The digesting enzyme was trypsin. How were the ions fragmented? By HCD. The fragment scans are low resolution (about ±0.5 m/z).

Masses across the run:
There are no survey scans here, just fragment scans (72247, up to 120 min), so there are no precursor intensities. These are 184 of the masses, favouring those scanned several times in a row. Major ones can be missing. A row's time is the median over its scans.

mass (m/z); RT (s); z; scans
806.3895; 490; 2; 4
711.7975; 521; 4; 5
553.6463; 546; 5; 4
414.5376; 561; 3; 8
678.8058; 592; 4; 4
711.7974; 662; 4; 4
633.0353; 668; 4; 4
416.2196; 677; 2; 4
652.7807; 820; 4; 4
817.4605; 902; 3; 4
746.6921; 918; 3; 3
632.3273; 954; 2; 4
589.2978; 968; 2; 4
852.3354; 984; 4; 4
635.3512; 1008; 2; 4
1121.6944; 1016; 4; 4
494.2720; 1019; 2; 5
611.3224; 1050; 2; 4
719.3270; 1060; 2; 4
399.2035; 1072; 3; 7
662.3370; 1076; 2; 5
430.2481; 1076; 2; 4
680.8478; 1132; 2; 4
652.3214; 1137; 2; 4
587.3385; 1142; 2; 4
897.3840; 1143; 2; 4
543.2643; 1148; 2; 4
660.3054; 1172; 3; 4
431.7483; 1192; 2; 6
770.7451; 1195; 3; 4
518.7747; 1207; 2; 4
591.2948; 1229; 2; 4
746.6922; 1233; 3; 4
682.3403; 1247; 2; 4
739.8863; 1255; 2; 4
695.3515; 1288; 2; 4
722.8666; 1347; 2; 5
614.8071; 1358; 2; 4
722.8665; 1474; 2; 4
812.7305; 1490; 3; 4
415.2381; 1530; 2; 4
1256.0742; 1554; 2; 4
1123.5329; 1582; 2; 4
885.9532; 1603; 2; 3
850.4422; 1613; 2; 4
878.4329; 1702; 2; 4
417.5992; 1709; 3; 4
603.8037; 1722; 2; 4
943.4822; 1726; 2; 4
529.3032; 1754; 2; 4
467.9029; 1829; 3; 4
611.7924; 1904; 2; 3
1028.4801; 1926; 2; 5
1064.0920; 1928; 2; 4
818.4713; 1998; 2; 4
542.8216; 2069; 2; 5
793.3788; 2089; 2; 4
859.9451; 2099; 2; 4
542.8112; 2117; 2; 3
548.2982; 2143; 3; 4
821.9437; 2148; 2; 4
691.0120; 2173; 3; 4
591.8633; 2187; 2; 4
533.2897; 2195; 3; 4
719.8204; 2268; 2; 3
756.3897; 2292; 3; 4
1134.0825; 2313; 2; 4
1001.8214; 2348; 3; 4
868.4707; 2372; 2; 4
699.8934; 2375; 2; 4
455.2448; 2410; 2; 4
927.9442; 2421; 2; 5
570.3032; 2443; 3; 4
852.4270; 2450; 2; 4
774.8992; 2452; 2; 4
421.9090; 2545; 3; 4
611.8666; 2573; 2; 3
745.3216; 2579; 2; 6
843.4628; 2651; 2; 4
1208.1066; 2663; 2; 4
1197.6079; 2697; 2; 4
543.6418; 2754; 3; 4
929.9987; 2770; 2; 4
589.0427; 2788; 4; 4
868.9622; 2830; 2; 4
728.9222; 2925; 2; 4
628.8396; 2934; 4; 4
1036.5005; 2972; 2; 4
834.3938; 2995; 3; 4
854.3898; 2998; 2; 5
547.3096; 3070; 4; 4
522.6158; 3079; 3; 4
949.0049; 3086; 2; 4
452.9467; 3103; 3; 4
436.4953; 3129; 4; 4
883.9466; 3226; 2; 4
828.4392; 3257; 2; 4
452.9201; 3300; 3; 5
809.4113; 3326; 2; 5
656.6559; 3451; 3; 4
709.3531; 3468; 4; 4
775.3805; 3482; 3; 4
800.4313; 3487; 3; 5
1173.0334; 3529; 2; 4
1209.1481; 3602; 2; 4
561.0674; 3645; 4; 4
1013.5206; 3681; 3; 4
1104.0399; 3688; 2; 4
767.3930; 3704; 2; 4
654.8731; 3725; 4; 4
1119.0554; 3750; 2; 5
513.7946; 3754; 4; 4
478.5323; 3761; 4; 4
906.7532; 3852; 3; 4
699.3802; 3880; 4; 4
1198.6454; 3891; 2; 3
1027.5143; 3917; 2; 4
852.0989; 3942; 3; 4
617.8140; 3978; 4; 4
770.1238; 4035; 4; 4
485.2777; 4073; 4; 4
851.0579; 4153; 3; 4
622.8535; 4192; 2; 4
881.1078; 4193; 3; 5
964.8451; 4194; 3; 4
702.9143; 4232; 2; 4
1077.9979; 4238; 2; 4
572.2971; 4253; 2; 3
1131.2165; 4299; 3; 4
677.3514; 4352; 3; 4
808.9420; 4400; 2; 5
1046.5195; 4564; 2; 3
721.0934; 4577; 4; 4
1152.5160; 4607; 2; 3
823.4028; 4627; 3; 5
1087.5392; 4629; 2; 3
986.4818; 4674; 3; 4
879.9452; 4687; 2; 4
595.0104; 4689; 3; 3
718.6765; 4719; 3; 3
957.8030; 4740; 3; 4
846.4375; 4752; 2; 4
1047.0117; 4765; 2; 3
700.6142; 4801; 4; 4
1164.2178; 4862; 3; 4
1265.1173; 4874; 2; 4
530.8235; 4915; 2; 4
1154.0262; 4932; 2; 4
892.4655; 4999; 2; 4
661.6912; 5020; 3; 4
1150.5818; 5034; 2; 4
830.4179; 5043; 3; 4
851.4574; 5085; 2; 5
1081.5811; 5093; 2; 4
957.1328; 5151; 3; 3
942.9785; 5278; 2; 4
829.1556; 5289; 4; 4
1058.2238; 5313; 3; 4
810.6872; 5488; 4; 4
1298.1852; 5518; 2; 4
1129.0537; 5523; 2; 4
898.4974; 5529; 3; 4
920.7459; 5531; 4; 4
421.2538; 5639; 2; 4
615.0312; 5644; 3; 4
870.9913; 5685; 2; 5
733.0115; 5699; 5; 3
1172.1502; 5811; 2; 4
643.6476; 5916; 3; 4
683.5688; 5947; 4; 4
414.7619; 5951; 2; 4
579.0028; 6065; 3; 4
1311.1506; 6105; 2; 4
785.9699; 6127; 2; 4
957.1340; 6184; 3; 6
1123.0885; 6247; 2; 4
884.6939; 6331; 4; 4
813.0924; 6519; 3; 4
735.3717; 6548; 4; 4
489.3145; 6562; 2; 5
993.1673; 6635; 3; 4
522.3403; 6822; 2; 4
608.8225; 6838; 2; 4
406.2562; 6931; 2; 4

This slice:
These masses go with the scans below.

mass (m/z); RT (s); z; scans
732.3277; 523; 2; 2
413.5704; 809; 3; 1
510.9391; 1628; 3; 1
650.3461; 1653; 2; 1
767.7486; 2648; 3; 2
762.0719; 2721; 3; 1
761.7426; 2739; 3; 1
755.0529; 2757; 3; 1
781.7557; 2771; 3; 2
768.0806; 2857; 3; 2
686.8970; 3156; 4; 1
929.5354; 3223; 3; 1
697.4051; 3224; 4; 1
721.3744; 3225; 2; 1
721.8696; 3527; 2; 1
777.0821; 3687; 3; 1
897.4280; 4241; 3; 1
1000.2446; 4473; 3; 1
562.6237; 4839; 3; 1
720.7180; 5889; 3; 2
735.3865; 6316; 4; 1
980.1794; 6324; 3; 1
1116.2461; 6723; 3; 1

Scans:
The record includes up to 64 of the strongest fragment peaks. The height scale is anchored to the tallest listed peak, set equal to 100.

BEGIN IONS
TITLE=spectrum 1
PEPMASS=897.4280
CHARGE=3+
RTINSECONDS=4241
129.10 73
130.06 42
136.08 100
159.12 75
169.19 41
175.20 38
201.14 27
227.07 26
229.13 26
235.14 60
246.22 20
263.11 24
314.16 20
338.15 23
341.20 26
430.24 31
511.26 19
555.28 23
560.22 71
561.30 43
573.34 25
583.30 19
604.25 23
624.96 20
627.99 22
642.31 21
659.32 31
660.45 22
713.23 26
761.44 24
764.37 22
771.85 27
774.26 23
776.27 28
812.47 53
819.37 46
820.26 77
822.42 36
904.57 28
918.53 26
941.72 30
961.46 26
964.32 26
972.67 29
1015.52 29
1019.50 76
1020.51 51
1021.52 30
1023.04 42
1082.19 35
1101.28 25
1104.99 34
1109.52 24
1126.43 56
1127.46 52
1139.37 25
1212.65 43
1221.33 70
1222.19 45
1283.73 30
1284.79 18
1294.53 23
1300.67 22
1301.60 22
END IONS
Peptide: unknown

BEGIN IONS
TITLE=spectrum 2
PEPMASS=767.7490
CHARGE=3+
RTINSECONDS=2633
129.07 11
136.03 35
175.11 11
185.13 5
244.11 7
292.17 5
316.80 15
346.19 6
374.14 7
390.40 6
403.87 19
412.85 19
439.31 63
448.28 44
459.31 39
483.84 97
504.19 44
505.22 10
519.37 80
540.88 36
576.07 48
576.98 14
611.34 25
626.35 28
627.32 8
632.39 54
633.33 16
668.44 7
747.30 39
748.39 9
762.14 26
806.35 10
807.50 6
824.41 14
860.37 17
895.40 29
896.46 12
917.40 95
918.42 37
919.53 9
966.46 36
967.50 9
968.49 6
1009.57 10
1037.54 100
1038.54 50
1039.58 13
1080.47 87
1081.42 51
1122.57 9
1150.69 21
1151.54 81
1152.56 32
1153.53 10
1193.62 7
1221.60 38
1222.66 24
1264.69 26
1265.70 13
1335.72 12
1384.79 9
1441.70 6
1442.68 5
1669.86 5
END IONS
Peptide: RIINEPTAAALAYGLDKGTGNR
Confidence: almost certain, 99%
Peak annotations: b10 at 1037.54 | b9++ at 483.84 | y9 at 917.40 | y10 at 1080.47 | y11 at 1151.54 | b10++ at 519.37 | y6 at 632.39 | y10 13C at 1081.42 | b10 13C at 1038.54 | b11++ or y11++ at 576.07 | b8++ at 448.28 | y5 at 504.19 | y7 at 747.30 | y9++ at 459.31 | b12 at 1221.60 | y9 13C at 918.42 | y10++ at 540.88 | b9 at 966.46 | immonium Y at 136.03 | y11 13C at 1152.56 | b8 at 895.40 | b5 at 626.35 | y12 at 1264.69 | b12++ at 611.34 | b12 13C at 1222.66 | b11 at 1150.69 | b7++ at 412.85 | y8 at 860.37 | y6 13C at 633.33 | y6++ at 316.80 | b7 at 824.41 | y12 13C at 1265.70 | b8 13C at 896.46 | y13 at 1335.72 | a1 at 129.07 | y1 at 175.11 | a10 at 1009.57 | y5 13C at 505.22 | b7-H2O at 806.35 | y7 13C at 748.39 | b13 at 1384.79 | b9 13C at 967.50 | a11 at 1122.57 | b5 13C at 627.32 | y13++ at 668.44 | y7++ at 374.14 | a12 at 1193.62 | b14 at 1441.70 | y3 at 346.19 | b7-H2O 13C at 807.50 | b16 at 1669.86 | b14 13C at 1442.68

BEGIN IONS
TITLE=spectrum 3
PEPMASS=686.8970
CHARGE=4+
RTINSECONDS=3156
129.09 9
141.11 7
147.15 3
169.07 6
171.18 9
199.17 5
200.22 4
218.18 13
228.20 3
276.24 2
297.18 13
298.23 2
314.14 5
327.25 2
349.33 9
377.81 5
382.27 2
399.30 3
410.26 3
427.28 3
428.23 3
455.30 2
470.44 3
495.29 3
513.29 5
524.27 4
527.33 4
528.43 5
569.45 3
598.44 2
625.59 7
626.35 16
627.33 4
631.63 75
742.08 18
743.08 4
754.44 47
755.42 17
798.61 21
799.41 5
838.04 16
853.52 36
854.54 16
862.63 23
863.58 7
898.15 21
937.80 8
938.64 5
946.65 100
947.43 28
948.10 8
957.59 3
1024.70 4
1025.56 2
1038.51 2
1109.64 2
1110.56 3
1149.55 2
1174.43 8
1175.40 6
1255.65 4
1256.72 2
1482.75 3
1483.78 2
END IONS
Peptide: KVVADIAGVPAQINIAEVRKPELDAK
Confidence: almost certain, 99%
Peak annotations: y17++ at 946.65 | y17+++ or b13++ at 631.63 | b8 at 754.44 | b9 at 853.52 | y15++ at 862.63 | y16++ at 898.15 | y14++ at 798.61 | y13++ at 742.08 | b8 13C at 755.42 | b6 at 626.35 | b9 13C at 854.54 | y2 at 218.18 | y1-H2O at 129.09 | b7++ at 349.33 | y22++ at 1174.43 | y9++ at 528.43 | b5 at 513.29 | b8++ at 377.81 | b6 13C at 627.33 | y11 at 1255.65 | y19++ at 1024.70 | y1 at 147.15 | b9++ at 427.28 | y13 at 1482.75 | b2 at 228.20 | y11 13C at 1256.72 | y9-NH3 at 1038.51 | a6 at 598.44 | b3 at 327.25 | y13 13C at 1483.78 | b12 at 1149.55

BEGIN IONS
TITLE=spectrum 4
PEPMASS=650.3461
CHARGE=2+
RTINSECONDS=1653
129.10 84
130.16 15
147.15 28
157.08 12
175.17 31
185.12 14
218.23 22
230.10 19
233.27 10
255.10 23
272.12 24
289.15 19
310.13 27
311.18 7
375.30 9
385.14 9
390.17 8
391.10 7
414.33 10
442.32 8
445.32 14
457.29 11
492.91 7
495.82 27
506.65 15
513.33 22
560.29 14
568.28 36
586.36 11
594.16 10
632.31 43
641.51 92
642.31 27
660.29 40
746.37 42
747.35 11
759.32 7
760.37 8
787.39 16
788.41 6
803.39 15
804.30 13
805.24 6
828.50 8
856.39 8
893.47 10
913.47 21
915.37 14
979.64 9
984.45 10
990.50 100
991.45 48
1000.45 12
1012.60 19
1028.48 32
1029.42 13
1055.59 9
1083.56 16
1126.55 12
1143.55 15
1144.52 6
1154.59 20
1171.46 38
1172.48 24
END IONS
Peptide: RDIAMAEAGIPR
Confidence: almost certain, 99%
Peak annotations: precursor-H2O++ at 641.51 | a1 at 129.10 | y10 at 1028.48 | y1 at 175.17 | y6 at 642.31 | b2 or y2 at 272.12 | b2-NH3 or y2-NH3 at 255.10 | y5 at 513.33 | b7 at 787.39 | y11 at 1143.55 | b9 or y9 at 915.37 | y10 13C at 1029.42 | y11-NH3 at 1126.55 | y1-H2O at 157.08 | a10 at 1000.45 | b3 or y3 at 385.14 | y4 at 442.32 | a7 at 759.32 | b7 13C at 788.41 | y11 13C at 1144.52

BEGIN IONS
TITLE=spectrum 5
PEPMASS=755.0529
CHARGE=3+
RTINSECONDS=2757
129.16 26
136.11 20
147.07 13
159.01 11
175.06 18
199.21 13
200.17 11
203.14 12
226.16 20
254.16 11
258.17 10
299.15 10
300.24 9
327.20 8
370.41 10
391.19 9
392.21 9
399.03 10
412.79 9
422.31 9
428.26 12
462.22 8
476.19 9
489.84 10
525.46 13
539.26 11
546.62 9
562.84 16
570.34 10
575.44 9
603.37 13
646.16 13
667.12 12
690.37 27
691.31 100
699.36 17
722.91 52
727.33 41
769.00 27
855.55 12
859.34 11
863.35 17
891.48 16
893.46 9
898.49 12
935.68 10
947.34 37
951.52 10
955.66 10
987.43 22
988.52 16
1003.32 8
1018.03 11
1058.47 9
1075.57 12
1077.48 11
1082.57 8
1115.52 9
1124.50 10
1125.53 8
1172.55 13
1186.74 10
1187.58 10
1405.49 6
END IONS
Peptide: GRENGGGVPPGVAGAGAAAAALADEK
Confidence: almost certain, 99%
Peak annotations: b8 at 727.33 | y18++ at 769.00 | y11 at 987.43 | y7-H2O or a8 at 699.36 | y11 13C at 988.52 | y6 at 646.16 | y1 at 147.07 | b14++ at 603.37 | b12++ at 539.26 | y9 at 859.34 | b12 at 1077.48 | b11++ at 489.84 | y14 at 1186.74 | y13 at 1115.52 | b9++ at 412.79 | y12 at 1058.47 | y3 at 391.19 | y4 at 462.22

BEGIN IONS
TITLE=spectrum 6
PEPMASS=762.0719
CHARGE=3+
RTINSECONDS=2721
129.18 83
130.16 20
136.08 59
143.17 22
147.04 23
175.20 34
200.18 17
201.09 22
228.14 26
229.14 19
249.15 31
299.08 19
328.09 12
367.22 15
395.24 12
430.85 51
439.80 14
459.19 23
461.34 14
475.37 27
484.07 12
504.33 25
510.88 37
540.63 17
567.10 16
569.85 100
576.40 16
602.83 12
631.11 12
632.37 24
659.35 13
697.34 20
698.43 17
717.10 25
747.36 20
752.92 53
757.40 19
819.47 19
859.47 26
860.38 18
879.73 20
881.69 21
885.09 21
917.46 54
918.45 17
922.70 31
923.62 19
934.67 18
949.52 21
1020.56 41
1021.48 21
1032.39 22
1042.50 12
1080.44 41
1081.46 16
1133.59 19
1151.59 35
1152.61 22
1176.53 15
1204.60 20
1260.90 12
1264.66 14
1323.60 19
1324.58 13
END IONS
Peptide: unidentified

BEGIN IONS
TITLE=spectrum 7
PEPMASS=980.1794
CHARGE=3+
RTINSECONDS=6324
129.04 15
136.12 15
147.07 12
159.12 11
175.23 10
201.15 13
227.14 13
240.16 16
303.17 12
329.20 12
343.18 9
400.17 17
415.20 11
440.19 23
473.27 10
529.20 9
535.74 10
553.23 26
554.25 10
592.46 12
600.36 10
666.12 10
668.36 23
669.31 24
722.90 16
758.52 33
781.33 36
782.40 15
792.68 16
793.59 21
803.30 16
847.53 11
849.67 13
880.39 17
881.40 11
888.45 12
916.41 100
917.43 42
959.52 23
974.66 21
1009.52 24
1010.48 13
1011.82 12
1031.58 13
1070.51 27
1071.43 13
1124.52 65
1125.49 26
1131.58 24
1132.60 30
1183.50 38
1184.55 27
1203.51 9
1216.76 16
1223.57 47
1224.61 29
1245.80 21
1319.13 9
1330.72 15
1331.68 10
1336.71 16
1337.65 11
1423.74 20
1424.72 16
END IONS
Peptide: RWPAEYLPGIFNASLVDEVLDIHQR
Confidence: almost certain, 99%
Peak annotations: b7 at 916.41 | y9 at 1124.52 | y10 at 1223.57 | b7 13C at 917.43 | b10 at 1183.50 | y6 at 781.33 | b13++ at 758.52 | y10 13C at 1224.61 | b10 13C at 1184.55 | b9 at 1070.51 | y9 13C at 1125.49 | y4 at 553.23 | y8 at 1009.52 | y3 or b3 at 440.19 | y5 at 668.36 | y12 at 1423.74 | y7 at 880.39 | y11 at 1336.71 | b12++ at 722.90 | b6 at 803.30 | y12 13C at 1424.72 | immonium Y at 136.12 | a1 at 129.04 | y6 13C at 782.40 | b11 at 1330.72 | y8 13C at 1010.48 | b9 13C at 1071.43 | b10++ at 592.46 | y2 at 303.17 | a7 at 888.45 | immonium W at 159.12 | y7 13C at 881.40 | y11 13C at 1337.65 | b9++ at 535.74 | b11 13C at 1331.68 | y4 13C at 554.25 | b2 at 343.18 | b23++ at 1319.13

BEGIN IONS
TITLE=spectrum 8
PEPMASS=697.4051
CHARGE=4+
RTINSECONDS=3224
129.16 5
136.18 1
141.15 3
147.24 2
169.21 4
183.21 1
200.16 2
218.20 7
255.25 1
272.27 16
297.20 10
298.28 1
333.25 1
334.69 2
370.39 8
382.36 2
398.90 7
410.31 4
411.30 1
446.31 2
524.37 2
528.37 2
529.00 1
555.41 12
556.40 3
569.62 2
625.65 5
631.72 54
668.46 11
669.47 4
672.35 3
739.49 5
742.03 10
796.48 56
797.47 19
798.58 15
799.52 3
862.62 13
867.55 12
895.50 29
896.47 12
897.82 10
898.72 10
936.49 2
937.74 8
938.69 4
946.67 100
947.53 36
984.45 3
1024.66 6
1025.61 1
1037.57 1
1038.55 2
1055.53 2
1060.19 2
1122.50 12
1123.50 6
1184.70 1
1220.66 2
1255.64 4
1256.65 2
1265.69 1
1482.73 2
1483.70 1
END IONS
Relative to scan 3, the neutral mass is about 42.03 Da heavier. Recurring here: scan 3's y9++, y11, y13, y13++, y15++, y16++, y17++ and y19++. Shifted by that mass, divided by the ion's charge: scan 3's b5 to 555.41, b6 to 668.46, b7++ to 370.39, b8 to 796.48, b8++ to 398.90.
Peptide: K[Trimethyl]VVADIAGVPAQINIAEVRKPELDAK
Confidence: more likely than not, 70%
Peak annotations: y17++ at 946.67 | b8 at 796.48 | y17+++ at 631.72 | b9 at 895.50 | b8 13C at 797.47 | y15++ at 862.62 | b5 at 555.41 | b9 13C at 896.47 | a9 at 867.55 | b6 at 668.46 | y16++ at 897.82 | y13++ at 742.03 | b7++ at 370.39 | y17-H2O++ at 937.74 | y2 at 218.20 | b8++ at 398.90 | y19++ at 1024.66 | y1-H2O at 129.16 | b7 at 739.49 | b6 13C at 669.47 | y11 at 1255.64 | b5 13C at 556.40 | y6 at 672.35 | y9-NH3 at 1038.55 | y13 at 1482.73 | b6++ at 334.69 | y9++ at 528.37 | y11 13C at 1256.65 | y4 at 446.31 | y10 at 1184.70 | y13 13C at 1483.70 | y3 at 333.25

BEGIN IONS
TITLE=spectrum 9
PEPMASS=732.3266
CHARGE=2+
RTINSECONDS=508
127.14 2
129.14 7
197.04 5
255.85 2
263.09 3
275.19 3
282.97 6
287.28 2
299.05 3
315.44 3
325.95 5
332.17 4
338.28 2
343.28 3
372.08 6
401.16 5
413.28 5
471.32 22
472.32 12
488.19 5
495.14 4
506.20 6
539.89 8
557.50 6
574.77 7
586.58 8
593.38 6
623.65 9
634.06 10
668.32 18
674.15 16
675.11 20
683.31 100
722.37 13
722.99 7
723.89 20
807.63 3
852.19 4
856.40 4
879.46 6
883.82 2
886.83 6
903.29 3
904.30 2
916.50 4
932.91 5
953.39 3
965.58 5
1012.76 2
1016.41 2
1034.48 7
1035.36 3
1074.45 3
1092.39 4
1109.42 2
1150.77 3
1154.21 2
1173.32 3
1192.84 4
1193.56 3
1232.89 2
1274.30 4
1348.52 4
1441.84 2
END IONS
Peptide: unassigned

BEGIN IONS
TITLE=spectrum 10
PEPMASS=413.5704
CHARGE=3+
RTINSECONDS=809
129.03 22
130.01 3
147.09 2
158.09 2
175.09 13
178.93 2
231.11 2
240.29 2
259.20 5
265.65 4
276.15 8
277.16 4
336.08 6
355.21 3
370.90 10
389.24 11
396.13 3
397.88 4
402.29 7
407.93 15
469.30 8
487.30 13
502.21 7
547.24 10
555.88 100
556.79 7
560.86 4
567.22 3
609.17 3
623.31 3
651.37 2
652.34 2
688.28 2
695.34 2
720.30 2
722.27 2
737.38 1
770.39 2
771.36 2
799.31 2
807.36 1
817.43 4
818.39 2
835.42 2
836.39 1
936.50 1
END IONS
Peptide: KHREGELITR
Confidence: almost certain, 99%
Peak annotations: y9++ at 555.88 | precursor-H2O+++ at 407.93 | y1 at 175.09 | y8++ at 487.30 | y3 at 389.24 | y9+++ at 370.90 | y9-NH3++ or y9-H2O++ at 547.24 | y2 at 276.15 | y4 at 502.21 | y2-NH3 at 259.20 | y7 at 817.43 | y6 at 688.28 | y1-NH3 at 158.09 | y7 13C at 818.39 | b6 at 737.38

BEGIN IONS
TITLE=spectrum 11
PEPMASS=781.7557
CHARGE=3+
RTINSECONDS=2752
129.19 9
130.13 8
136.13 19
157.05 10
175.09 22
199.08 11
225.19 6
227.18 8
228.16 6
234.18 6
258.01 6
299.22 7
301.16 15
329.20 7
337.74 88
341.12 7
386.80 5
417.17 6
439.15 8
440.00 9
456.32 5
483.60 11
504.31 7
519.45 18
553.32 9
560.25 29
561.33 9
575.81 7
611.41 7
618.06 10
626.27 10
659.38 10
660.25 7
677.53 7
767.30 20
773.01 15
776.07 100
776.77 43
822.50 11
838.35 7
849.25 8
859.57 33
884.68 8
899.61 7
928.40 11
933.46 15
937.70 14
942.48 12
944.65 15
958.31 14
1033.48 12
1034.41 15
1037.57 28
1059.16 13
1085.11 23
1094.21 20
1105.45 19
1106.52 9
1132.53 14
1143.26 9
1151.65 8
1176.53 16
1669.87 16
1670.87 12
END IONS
Peptide: RIINEPTAAALAYGLDK[Acetyl]GTGNR
Confidence: less likely, 35%
Peak annotations: precursor-H2O+++ at 776.07 | y6++ at 337.74 | y17++ at 859.57 | b10 or y20++ at 1037.57 | b21++ or y21-H2O++ at 1085.11 | y1 at 175.09 | y21++ at 1094.21 | y10-NH3 at 1105.45 | immonium Y at 136.13 | b10++ at 519.45 | b16 at 1669.87 | y11-NH3 at 1176.53 | b16 13C at 1670.87 | y9-NH3 at 942.48 | y14+++ or b9++ at 483.60 | b5 at 626.27 | y1-H2O at 157.05 | a1 at 129.19 | y10-NH3 13C at 1106.52 | b11++ at 575.81 | y5 at 504.31 | b12++ at 611.41 | y3-NH3 at 329.20

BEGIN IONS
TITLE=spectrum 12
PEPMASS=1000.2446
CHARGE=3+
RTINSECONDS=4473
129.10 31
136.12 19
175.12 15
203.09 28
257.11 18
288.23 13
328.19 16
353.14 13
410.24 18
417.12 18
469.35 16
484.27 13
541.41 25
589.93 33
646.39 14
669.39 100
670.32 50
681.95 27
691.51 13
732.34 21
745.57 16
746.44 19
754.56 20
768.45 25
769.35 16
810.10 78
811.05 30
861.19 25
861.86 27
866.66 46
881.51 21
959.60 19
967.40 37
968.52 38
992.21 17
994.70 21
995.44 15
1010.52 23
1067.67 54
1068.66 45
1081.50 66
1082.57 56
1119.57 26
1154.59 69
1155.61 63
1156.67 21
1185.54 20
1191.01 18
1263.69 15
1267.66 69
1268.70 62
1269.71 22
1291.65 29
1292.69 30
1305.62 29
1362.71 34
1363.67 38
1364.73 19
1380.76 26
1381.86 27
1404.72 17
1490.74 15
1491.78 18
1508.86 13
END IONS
Peptide: RAIQQQIENPLAQQILSGELVPGKVIR
Confidence: almost certain, 99%
Peak annotations: y6 at 669.39 | b14++ at 810.10 | y11 at 1154.59 | y12 at 1267.66 | b9 at 1081.50 | y11 13C at 1155.61 | y12 13C at 1268.70 | b9 13C at 1082.57 | y10 at 1067.67 | y6 13C at 670.32 | b15++ at 866.66 | y10 13C at 1068.66 | b8 at 967.40 | b12 at 1362.71 | b10++ at 589.93 | a1 at 129.10 | b11 13C at 1292.69 | b11 at 1291.65 | y13 13C at 1381.86 | b12++ or y13-H2O++ at 681.95 | y13 at 1380.76 | y7 at 768.45 | b9++ at 541.41 | y9 at 1010.52 | y8 at 881.51 | y18++ at 959.60 | y14-NH3 at 1491.78 | b4 at 469.35 | b18++ at 995.44 | y1 at 175.12 | a11 at 1263.69 | b13 at 1490.74 | b11++ at 646.39 | y14 at 1508.86 | y2 at 288.23 | b8++ at 484.27

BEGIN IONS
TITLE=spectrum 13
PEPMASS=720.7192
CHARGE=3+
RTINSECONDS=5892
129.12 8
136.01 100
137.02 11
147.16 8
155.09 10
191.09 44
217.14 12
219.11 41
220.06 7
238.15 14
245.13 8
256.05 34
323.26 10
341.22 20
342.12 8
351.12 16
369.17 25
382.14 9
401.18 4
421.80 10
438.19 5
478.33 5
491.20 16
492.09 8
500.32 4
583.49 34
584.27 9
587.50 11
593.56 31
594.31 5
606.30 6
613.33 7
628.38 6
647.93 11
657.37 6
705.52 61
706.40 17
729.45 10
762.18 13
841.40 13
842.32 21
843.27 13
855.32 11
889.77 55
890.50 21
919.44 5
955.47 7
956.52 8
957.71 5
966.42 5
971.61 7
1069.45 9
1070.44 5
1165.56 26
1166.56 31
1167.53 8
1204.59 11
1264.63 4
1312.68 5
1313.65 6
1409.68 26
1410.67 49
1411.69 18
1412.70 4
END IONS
Peptide: AFYPGTLPFPLLHVDTGWK with an M+1 precursor
Confidence: highly likely, 90%
Peak annotations: immonium Y at 136.01 | y12++ at 705.52 | y16++ at 889.77 | a2 at 191.09 | b2 at 219.11 | y10++ at 583.49 | y16+++ at 593.56 | y10 at 1165.56 | y12 at 1409.68 | y7 at 842.32 | y4 at 491.20 | y15++ at 841.40 | y13++ at 762.18 | y7 13C at 843.27 | b11 at 1204.59 | y17+++ or y11-H2O++ at 647.93 | y7++ at 421.80 | b3 at 382.14 | y1 at 147.16 | y1-H2O at 129.12 | y8 at 955.47 | y5 at 606.30 | y8++ at 478.33 | y11+++ at 438.19 | y11 at 1312.68

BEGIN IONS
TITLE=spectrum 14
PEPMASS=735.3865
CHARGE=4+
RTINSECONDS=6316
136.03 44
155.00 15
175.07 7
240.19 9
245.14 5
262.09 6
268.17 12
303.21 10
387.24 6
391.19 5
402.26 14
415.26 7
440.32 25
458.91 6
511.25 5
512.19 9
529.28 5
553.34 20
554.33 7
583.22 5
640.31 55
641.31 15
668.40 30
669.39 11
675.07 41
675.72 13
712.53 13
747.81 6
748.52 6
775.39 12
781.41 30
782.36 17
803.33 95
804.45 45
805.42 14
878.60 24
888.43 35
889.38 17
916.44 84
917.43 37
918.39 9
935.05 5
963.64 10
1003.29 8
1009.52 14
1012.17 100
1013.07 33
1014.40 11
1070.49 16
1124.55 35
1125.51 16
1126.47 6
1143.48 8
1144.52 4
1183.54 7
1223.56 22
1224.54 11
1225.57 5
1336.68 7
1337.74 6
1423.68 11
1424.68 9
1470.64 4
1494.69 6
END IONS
Same neutral mass as scan 7, at another charge and at about the same time. Recurring here: that scan's y4, y5, y6, y8, y9, y10, y11 and y12.
Peptide: RWPAEYLPGIFNASLVDEVLDIHQR
Confidence: almost certain, 99%
Peak annotations: y18++ at 1012.17 | b6 at 803.33 | b7 at 916.44 | b5 at 640.31 | b6 13C at 804.45 | immonium Y at 136.03 | y18+++ at 675.07 | b7 13C at 917.43 | y9 at 1124.55 | a7 at 888.43 | y5 at 668.40 | y6 at 781.41 | b3 or y3 at 440.32 | y15++ at 878.60 | y10 at 1223.56 | y4 at 553.34 | y6 13C at 782.36 | b9 at 1070.49 | y9 13C at 1125.51 | b5 13C at 641.31 | b6++ at 402.26 | y8 at 1009.52 | y12++ at 712.53 | a6 at 775.39 | y12 at 1423.68 | y5 13C at 669.39 | y10 13C at 1224.54 | y2 at 303.21 | y17++ at 963.64 | y12 13C at 1424.68 | y4 13C at 554.33 | b10 at 1183.54 | y11 at 1336.68 | y1 at 175.07 | b7++ at 458.91 | y13++ at 747.81 | y11 13C at 1337.74 | y13 at 1494.69 | y16++ at 935.05 | y6++ at 391.19 | b4 at 511.25

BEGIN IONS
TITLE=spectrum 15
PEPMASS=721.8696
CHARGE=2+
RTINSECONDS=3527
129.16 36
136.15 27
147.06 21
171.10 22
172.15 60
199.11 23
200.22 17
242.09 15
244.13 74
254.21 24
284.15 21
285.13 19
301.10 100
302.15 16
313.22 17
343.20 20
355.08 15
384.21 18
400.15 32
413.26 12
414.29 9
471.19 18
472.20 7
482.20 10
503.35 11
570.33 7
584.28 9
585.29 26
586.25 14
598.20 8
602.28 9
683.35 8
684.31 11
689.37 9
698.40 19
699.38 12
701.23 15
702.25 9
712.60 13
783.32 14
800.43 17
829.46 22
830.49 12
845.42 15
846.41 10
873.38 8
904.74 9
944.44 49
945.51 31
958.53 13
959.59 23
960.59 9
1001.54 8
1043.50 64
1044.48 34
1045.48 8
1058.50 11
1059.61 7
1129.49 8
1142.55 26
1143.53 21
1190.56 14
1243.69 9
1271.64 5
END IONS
Peptide: NGQ[Deamidated]VVDMLNGAVPK
Confidence: highly likely, 90%
Could also be: N[Deamidated]GQVVDMLNGAVPK [less likely, 10%]
These differ only in where the modification sits.
Peak annotations (first sequence): b3 at 301.10 | y2 at 244.13 | y10 at 1043.50 | b2 at 172.15 | y9 at 944.44 | y1-H2O at 129.16 | y10 13C at 1044.48 | b4 at 400.15 | y9 13C at 945.51 | y6 at 585.29 | y11 at 1142.55 | y8 at 829.46 | y11 13C at 1143.53 | b3-NH3 at 284.15 | y1 at 147.06 | y3 at 343.20 | y7 at 698.40 | y5 or a5 at 471.19 | y8 13C at 830.49 | b5-NH3 at 482.20 | y12 at 1271.64

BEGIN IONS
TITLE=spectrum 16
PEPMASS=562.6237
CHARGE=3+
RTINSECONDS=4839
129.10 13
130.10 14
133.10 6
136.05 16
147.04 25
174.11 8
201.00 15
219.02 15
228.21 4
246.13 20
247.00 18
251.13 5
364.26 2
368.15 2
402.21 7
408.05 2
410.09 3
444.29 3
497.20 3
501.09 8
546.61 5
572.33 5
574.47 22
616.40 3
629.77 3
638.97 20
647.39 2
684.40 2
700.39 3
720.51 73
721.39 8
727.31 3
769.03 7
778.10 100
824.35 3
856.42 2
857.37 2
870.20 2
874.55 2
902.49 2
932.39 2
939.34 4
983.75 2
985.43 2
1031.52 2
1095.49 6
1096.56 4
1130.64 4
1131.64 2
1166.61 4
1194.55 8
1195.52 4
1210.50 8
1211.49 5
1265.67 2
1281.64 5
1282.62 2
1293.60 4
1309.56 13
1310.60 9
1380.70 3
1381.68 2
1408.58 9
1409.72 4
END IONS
Peptide: MDYEFLRDITGVVK
Confidence: almost certain, 99%
Peak annotations: y13++ at 778.10 | y12++ at 720.51 | y1 at 147.04 | y10++ at 574.47 | y2 at 246.13 | y11++ at 638.97 | immonium Y at 136.05 | a2 at 219.02 | y1-NH3 at 130.10 | y1-H2O at 129.10 | y9++ at 501.09 | y13-H2O++ at 769.03 | y4 at 402.21 | y2-H2O at 228.21 | y10-NH3 at 1130.64 | b3 at 410.09 | y6 at 616.40 | y11-H2O++ at 629.77 | y8++ at 444.29 | y10-NH3 13C at 1131.64

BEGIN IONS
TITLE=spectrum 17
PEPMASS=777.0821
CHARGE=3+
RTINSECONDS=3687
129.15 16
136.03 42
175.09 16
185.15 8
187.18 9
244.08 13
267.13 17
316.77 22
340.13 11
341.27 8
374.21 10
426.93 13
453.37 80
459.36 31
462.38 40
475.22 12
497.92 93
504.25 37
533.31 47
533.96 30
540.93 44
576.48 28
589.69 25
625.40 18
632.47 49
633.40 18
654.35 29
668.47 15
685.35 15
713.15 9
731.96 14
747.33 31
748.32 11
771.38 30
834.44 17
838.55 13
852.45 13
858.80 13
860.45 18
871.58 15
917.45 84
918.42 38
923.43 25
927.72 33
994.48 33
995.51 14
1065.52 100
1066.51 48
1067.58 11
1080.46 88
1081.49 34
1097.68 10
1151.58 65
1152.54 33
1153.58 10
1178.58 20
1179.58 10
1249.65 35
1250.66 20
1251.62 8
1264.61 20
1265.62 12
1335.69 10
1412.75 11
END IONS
Relative to scan 2, the neutral mass is about 28.00 Da heavier. Shared peaks include scan 2's y9, y9++, y10, y10++, y11, y12, y13 and y13++. Shifted by that mass, divided by the ion's charge: scan 2's b5 to 654.35, b7 to 852.45, b7++ to 426.93, b8 to 923.43, b8++ to 462.38.
Peptide: [Formyl]-RIINEPTAAALAYGLDKGTGNR
Confidence: more likely than not, 70%
Peak annotations: b10 at 1065.52 | b9++ at 497.92 | y10 at 1080.46 | y9 at 917.45 | y11 at 1151.58 | y6 or y12++ at 632.47 | b10 13C at 1066.51 | b10++ at 533.31 | y10++ at 540.93 | immonium Y at 136.03 | b8++ at 462.38 | y9 13C at 918.42 | y5 at 504.25 | b12 at 1249.65 | y10 13C at 1081.49 | y11 13C at 1152.54 | b9 at 994.48 | y9++ at 459.36 | y7 at 747.33 | precursor-H2O+++ at 771.38 | b5 at 654.35 | y11++ at 576.48 | b8 at 923.43 | b11++ at 589.69 | y6++ at 316.77 | y12 at 1264.61 | b11 at 1178.58 | b12 13C at 1250.66 | b12++ at 625.40 | y8 at 860.45 | b7-H2O at 834.44 | y1 at 175.09 | y13++ at 668.47 | b9 13C at 995.51 | b7++ at 426.93 | b7 at 852.45 | y17++ at 838.55 | y12 13C at 1265.62 | y7 13C at 748.32 | b13 at 1412.75 | b11 13C at 1179.58 | y7++ at 374.21 | y13 at 1335.69 | b1 at 185.15

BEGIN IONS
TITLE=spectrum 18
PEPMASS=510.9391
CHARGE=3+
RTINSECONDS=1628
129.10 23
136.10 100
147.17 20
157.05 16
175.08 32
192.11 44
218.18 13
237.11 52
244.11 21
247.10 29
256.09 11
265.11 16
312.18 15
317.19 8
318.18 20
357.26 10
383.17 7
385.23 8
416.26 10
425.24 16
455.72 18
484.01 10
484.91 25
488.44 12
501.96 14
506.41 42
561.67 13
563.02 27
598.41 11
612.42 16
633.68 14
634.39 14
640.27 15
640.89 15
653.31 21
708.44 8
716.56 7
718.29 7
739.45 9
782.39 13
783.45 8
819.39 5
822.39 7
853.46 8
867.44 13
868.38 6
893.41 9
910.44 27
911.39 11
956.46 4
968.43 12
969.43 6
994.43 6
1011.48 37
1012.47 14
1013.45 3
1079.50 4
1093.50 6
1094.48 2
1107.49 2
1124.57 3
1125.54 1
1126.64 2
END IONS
Peptide: YTAAITGAEGK[Carbamyl]IHR
Confidence: highly likely, 90%
Peak annotations: immonium Y at 136.10 | a2 at 237.11 | y9++ at 506.41 | y9 at 1011.48 | y1 at 175.08 | b2-H2O at 247.10 | y10++ at 563.02 | y8 at 910.44 | y5 at 653.31 | y8++ at 455.72 | b2 at 265.11 | y3 at 425.24 | y1-H2O or y2++ at 157.05 | y2 at 312.18 | y9 13C at 1012.47 | y12++ at 633.68 | y6 at 782.39 | y8 13C at 911.39 | y11++ at 598.41 | y8-NH3 at 893.41 | y6 13C at 783.45 | y7 at 853.46 | y9-NH3 at 994.43 | y10 at 1124.57 | y10 13C at 1125.54

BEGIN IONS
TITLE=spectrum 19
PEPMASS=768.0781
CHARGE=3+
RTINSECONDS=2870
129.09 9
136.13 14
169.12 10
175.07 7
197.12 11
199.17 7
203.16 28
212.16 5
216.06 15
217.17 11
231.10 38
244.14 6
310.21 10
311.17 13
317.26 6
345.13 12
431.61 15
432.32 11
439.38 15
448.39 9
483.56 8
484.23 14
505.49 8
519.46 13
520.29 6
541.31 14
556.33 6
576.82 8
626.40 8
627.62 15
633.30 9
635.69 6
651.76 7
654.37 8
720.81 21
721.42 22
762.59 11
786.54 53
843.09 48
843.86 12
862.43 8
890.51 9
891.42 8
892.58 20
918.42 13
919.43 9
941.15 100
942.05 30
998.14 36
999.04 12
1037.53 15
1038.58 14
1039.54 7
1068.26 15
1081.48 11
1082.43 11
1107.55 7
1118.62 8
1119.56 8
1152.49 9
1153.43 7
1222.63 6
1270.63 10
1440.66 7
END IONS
Against scan 2, the neutral mass is about 0.99 Da heavier. Shared peaks include scan 2's b5, b9++, b10, b10++, y1, y6++ and y10++.
Peptide: RIINEPTAAALAYGLDKGTGN[Deamidated]R
Confidence: highly likely, 90%
Peak annotations: b20-H2O++ at 998.14 | b14++ at 721.42 | b10 at 1037.53 | immonium Y at 136.13 | y10++ at 541.31 | b9++ at 484.23 | b10++ at 519.46 | y9 at 918.42 | y10 at 1081.48 | a1 at 129.09 | y9 13C at 919.43 | y6 at 633.30 | b17-H2O++ at 890.51 | y11 at 1152.49 | y4 or b8++ at 448.39 | y11++ at 576.82 | b5 at 626.40 | y11 13C at 1153.43 | y1 at 175.07 | y6++ at 317.26

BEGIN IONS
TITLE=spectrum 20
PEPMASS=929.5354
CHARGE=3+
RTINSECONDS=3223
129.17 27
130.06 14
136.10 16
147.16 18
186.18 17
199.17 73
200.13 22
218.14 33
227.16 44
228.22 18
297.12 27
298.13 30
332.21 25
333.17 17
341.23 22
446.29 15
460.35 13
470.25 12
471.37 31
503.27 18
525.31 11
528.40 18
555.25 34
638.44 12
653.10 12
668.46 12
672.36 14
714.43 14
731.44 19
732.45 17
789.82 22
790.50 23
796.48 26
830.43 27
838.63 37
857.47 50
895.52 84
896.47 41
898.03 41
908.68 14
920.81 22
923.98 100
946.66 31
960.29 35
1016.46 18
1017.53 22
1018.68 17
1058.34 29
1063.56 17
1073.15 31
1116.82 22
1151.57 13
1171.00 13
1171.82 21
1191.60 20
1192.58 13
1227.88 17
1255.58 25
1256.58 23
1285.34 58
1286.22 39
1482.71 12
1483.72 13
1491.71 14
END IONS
Peptide: no peptide assigned

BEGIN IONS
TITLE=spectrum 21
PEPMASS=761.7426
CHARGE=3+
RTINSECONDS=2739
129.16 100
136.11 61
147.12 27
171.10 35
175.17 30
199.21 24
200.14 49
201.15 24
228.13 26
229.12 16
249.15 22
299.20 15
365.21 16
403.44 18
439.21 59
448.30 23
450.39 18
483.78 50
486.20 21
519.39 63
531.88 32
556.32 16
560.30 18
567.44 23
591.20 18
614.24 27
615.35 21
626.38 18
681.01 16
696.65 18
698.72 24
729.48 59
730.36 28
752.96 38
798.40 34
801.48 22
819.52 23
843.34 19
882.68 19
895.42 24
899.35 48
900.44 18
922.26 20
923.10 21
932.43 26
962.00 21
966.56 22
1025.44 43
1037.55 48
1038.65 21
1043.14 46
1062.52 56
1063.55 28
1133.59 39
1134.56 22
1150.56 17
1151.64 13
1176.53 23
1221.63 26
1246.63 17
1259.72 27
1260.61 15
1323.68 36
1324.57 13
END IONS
Against scan 2, the neutral mass is about 18.02 Da lighter. Recurring here: scan 2's b8++, b9, b9++, b10, b10++, b11, b12 and y1. Moved by the same mass, divided by the ion's charge: scan 2's y5 to 486.20, y6 to 614.24, y7 to 729.48, y9 to 899.35, y9++ to 450.39.
Peptide: RIINEPTAAALAYGLDKGT[Dehydrated]GNR
Confidence: more likely than not, 75%
Could also be: RIINEPTAAALAYGLD[Dehydrated]KGTGNR [less likely, 10%]
These differ only in where the modification sits.
Peak annotations (first sequence): a1 at 129.16 | b10++ at 519.39 | immonium Y at 136.11 | y7 at 729.48 | y10 at 1062.52 | b9++ at 483.78 | b10 at 1037.55 | y9 at 899.35 | y11 at 1133.59 | y10++ at 531.88 | y1 at 175.17 | y10 13C at 1063.55 | y6 at 614.24 | b12 at 1221.63 | b8 at 895.42 | b8++ at 448.30 | b4++ at 249.15 | b9 at 966.56 | y11 13C at 1134.56 | y5 at 486.20 | b10 13C at 1038.65 | b5 at 626.38 | y9 13C at 900.44 | y9++ at 450.39 | y12 at 1246.63 | b11 at 1150.56 | b3-H2O or y7++ at 365.21 | b11 13C at 1151.64

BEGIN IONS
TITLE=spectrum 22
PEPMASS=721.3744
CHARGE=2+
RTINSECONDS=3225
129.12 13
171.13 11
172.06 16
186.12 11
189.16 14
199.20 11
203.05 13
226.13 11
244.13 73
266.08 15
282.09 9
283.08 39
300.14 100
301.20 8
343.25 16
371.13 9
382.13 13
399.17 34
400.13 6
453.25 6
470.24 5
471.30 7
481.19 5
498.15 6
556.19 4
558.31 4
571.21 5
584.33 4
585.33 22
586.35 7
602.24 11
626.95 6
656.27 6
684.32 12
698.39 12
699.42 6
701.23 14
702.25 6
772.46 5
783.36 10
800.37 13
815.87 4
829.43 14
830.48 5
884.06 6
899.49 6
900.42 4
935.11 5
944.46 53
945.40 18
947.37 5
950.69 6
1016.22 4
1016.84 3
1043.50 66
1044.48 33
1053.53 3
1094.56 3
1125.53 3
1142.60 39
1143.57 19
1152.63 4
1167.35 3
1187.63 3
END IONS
Compared with scan 15, the neutral mass is about 0.99 Da lighter. Recurring here: that scan's y2, y3, y6, y7, y8, y9, y10 and y11.
Peptide: NGQVVDMLNGAVPK
Confidence: almost certain, 99%
Peak annotations: b3 at 300.14 | y2 at 244.13 | y10 at 1043.50 | y9 at 944.46 | y11 at 1142.60 | b3-NH3 at 283.08 | b4 at 399.17 | y10 13C at 1044.48 | y6 at 585.33 | y11 13C at 1143.57 | y9 13C at 945.40 | b2 at 172.06 | y3 at 343.25 | y8 at 829.43 | b4-NH3 at 382.13 | y1-H2O at 129.12 | y7 at 698.39 | y2-H2O at 226.13 | a4 at 371.13 | b3-H2O at 282.09 | y5 at 471.30 | y6 13C at 586.35 | b4 13C at 400.13 | y5-H2O at 453.25 | b5 at 498.15 | y7 13C at 699.42 | y8 13C at 830.48 | b5-NH3 at 481.19 | a5 at 470.24 | y11-NH3 at 1125.53

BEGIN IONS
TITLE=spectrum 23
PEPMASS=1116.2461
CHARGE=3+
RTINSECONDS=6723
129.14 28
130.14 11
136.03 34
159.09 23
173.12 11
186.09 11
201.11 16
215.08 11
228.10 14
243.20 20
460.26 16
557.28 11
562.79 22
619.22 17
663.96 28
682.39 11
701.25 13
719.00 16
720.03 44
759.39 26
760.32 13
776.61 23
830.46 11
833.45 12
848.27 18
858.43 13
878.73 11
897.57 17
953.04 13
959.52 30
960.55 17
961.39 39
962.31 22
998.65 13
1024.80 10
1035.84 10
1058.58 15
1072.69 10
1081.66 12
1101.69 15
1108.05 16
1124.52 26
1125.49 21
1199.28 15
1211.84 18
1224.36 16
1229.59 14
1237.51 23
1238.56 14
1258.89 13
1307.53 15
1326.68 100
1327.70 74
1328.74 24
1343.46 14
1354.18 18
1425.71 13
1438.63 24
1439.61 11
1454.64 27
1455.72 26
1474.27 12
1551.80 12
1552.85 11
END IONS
Peptide: QVQDVSDKEISPLAAITPFDFKSASPDDVVK
Confidence: highly likely, 90%
Peak annotations: b12 at 1326.68 | b12 13C at 1327.70 | b13++ at 720.03 | b12++ at 663.96 | y1-H2O at 129.14 | y13 at 1454.64 | b10-H2O at 1124.52 | y13 13C at 1455.72 | y7 at 759.39 | y27++ at 1438.63 | y14++ at 776.61 | b10-H2O 13C at 1125.49 | b16++ at 848.27 | y25+++ at 897.57 | y4 at 460.26 | y23++ at 1224.36 | y12 at 1307.53 | b2 at 228.10 | b11 at 1229.59 | y7 13C at 760.32 | y14 at 1551.80 | y8 at 830.46 | y14 13C at 1552.85 | y5-H2O at 557.28 | y3++ at 173.12

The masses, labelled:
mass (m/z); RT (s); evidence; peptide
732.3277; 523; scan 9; unlabelled
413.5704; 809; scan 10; KHREGELITR
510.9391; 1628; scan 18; YTAAITGAEGK[Carbamyl]IHR
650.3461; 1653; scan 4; RDIAMAEAGIPR
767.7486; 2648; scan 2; RIINEPTAAALAYGLDKGTGNR
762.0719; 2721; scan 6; unlabelled
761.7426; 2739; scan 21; RIINEPTAAALAYGLDKGT[Dehydrated]GNR (site uncertain)
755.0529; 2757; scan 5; GRENGGGVPPGVAGAGAAAAALADEK
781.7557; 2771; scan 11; RIINEPTAAALAYGLDK[Acetyl]GTGNR (only a guess)
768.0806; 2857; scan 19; RIINEPTAAALAYGLDKGTGN[Deamidated]R
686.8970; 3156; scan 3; KVVADIAGVPAQINIAEVRKPELDAK
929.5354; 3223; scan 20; unlabelled
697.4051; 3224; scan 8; K[Trimethyl]VVADIAGVPAQINIAEVRKPELDAK (uncertain)
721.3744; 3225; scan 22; NGQVVDMLNGAVPK
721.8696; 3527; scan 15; NGQ[Deamidated]VVDMLNGAVPK (site uncertain)
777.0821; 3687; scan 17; [Formyl]-RIINEPTAAALAYGLDKGTGNR (uncertain)
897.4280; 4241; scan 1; unlabelled
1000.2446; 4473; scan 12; RAIQQQIENPLAQQILSGELVPGKVIR
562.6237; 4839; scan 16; MDYEFLRDITGVVK
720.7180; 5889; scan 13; AFYPGTLPFPLLHVDTGWK with an M+1 precursor
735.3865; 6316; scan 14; RWPAEYLPGIFNASLVDEVLDIHQR
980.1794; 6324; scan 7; RWPAEYLPGIFNASLVDEVLDIHQR
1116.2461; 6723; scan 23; QVQDVSDKEISPLAAITPFDFKSASPDDVVK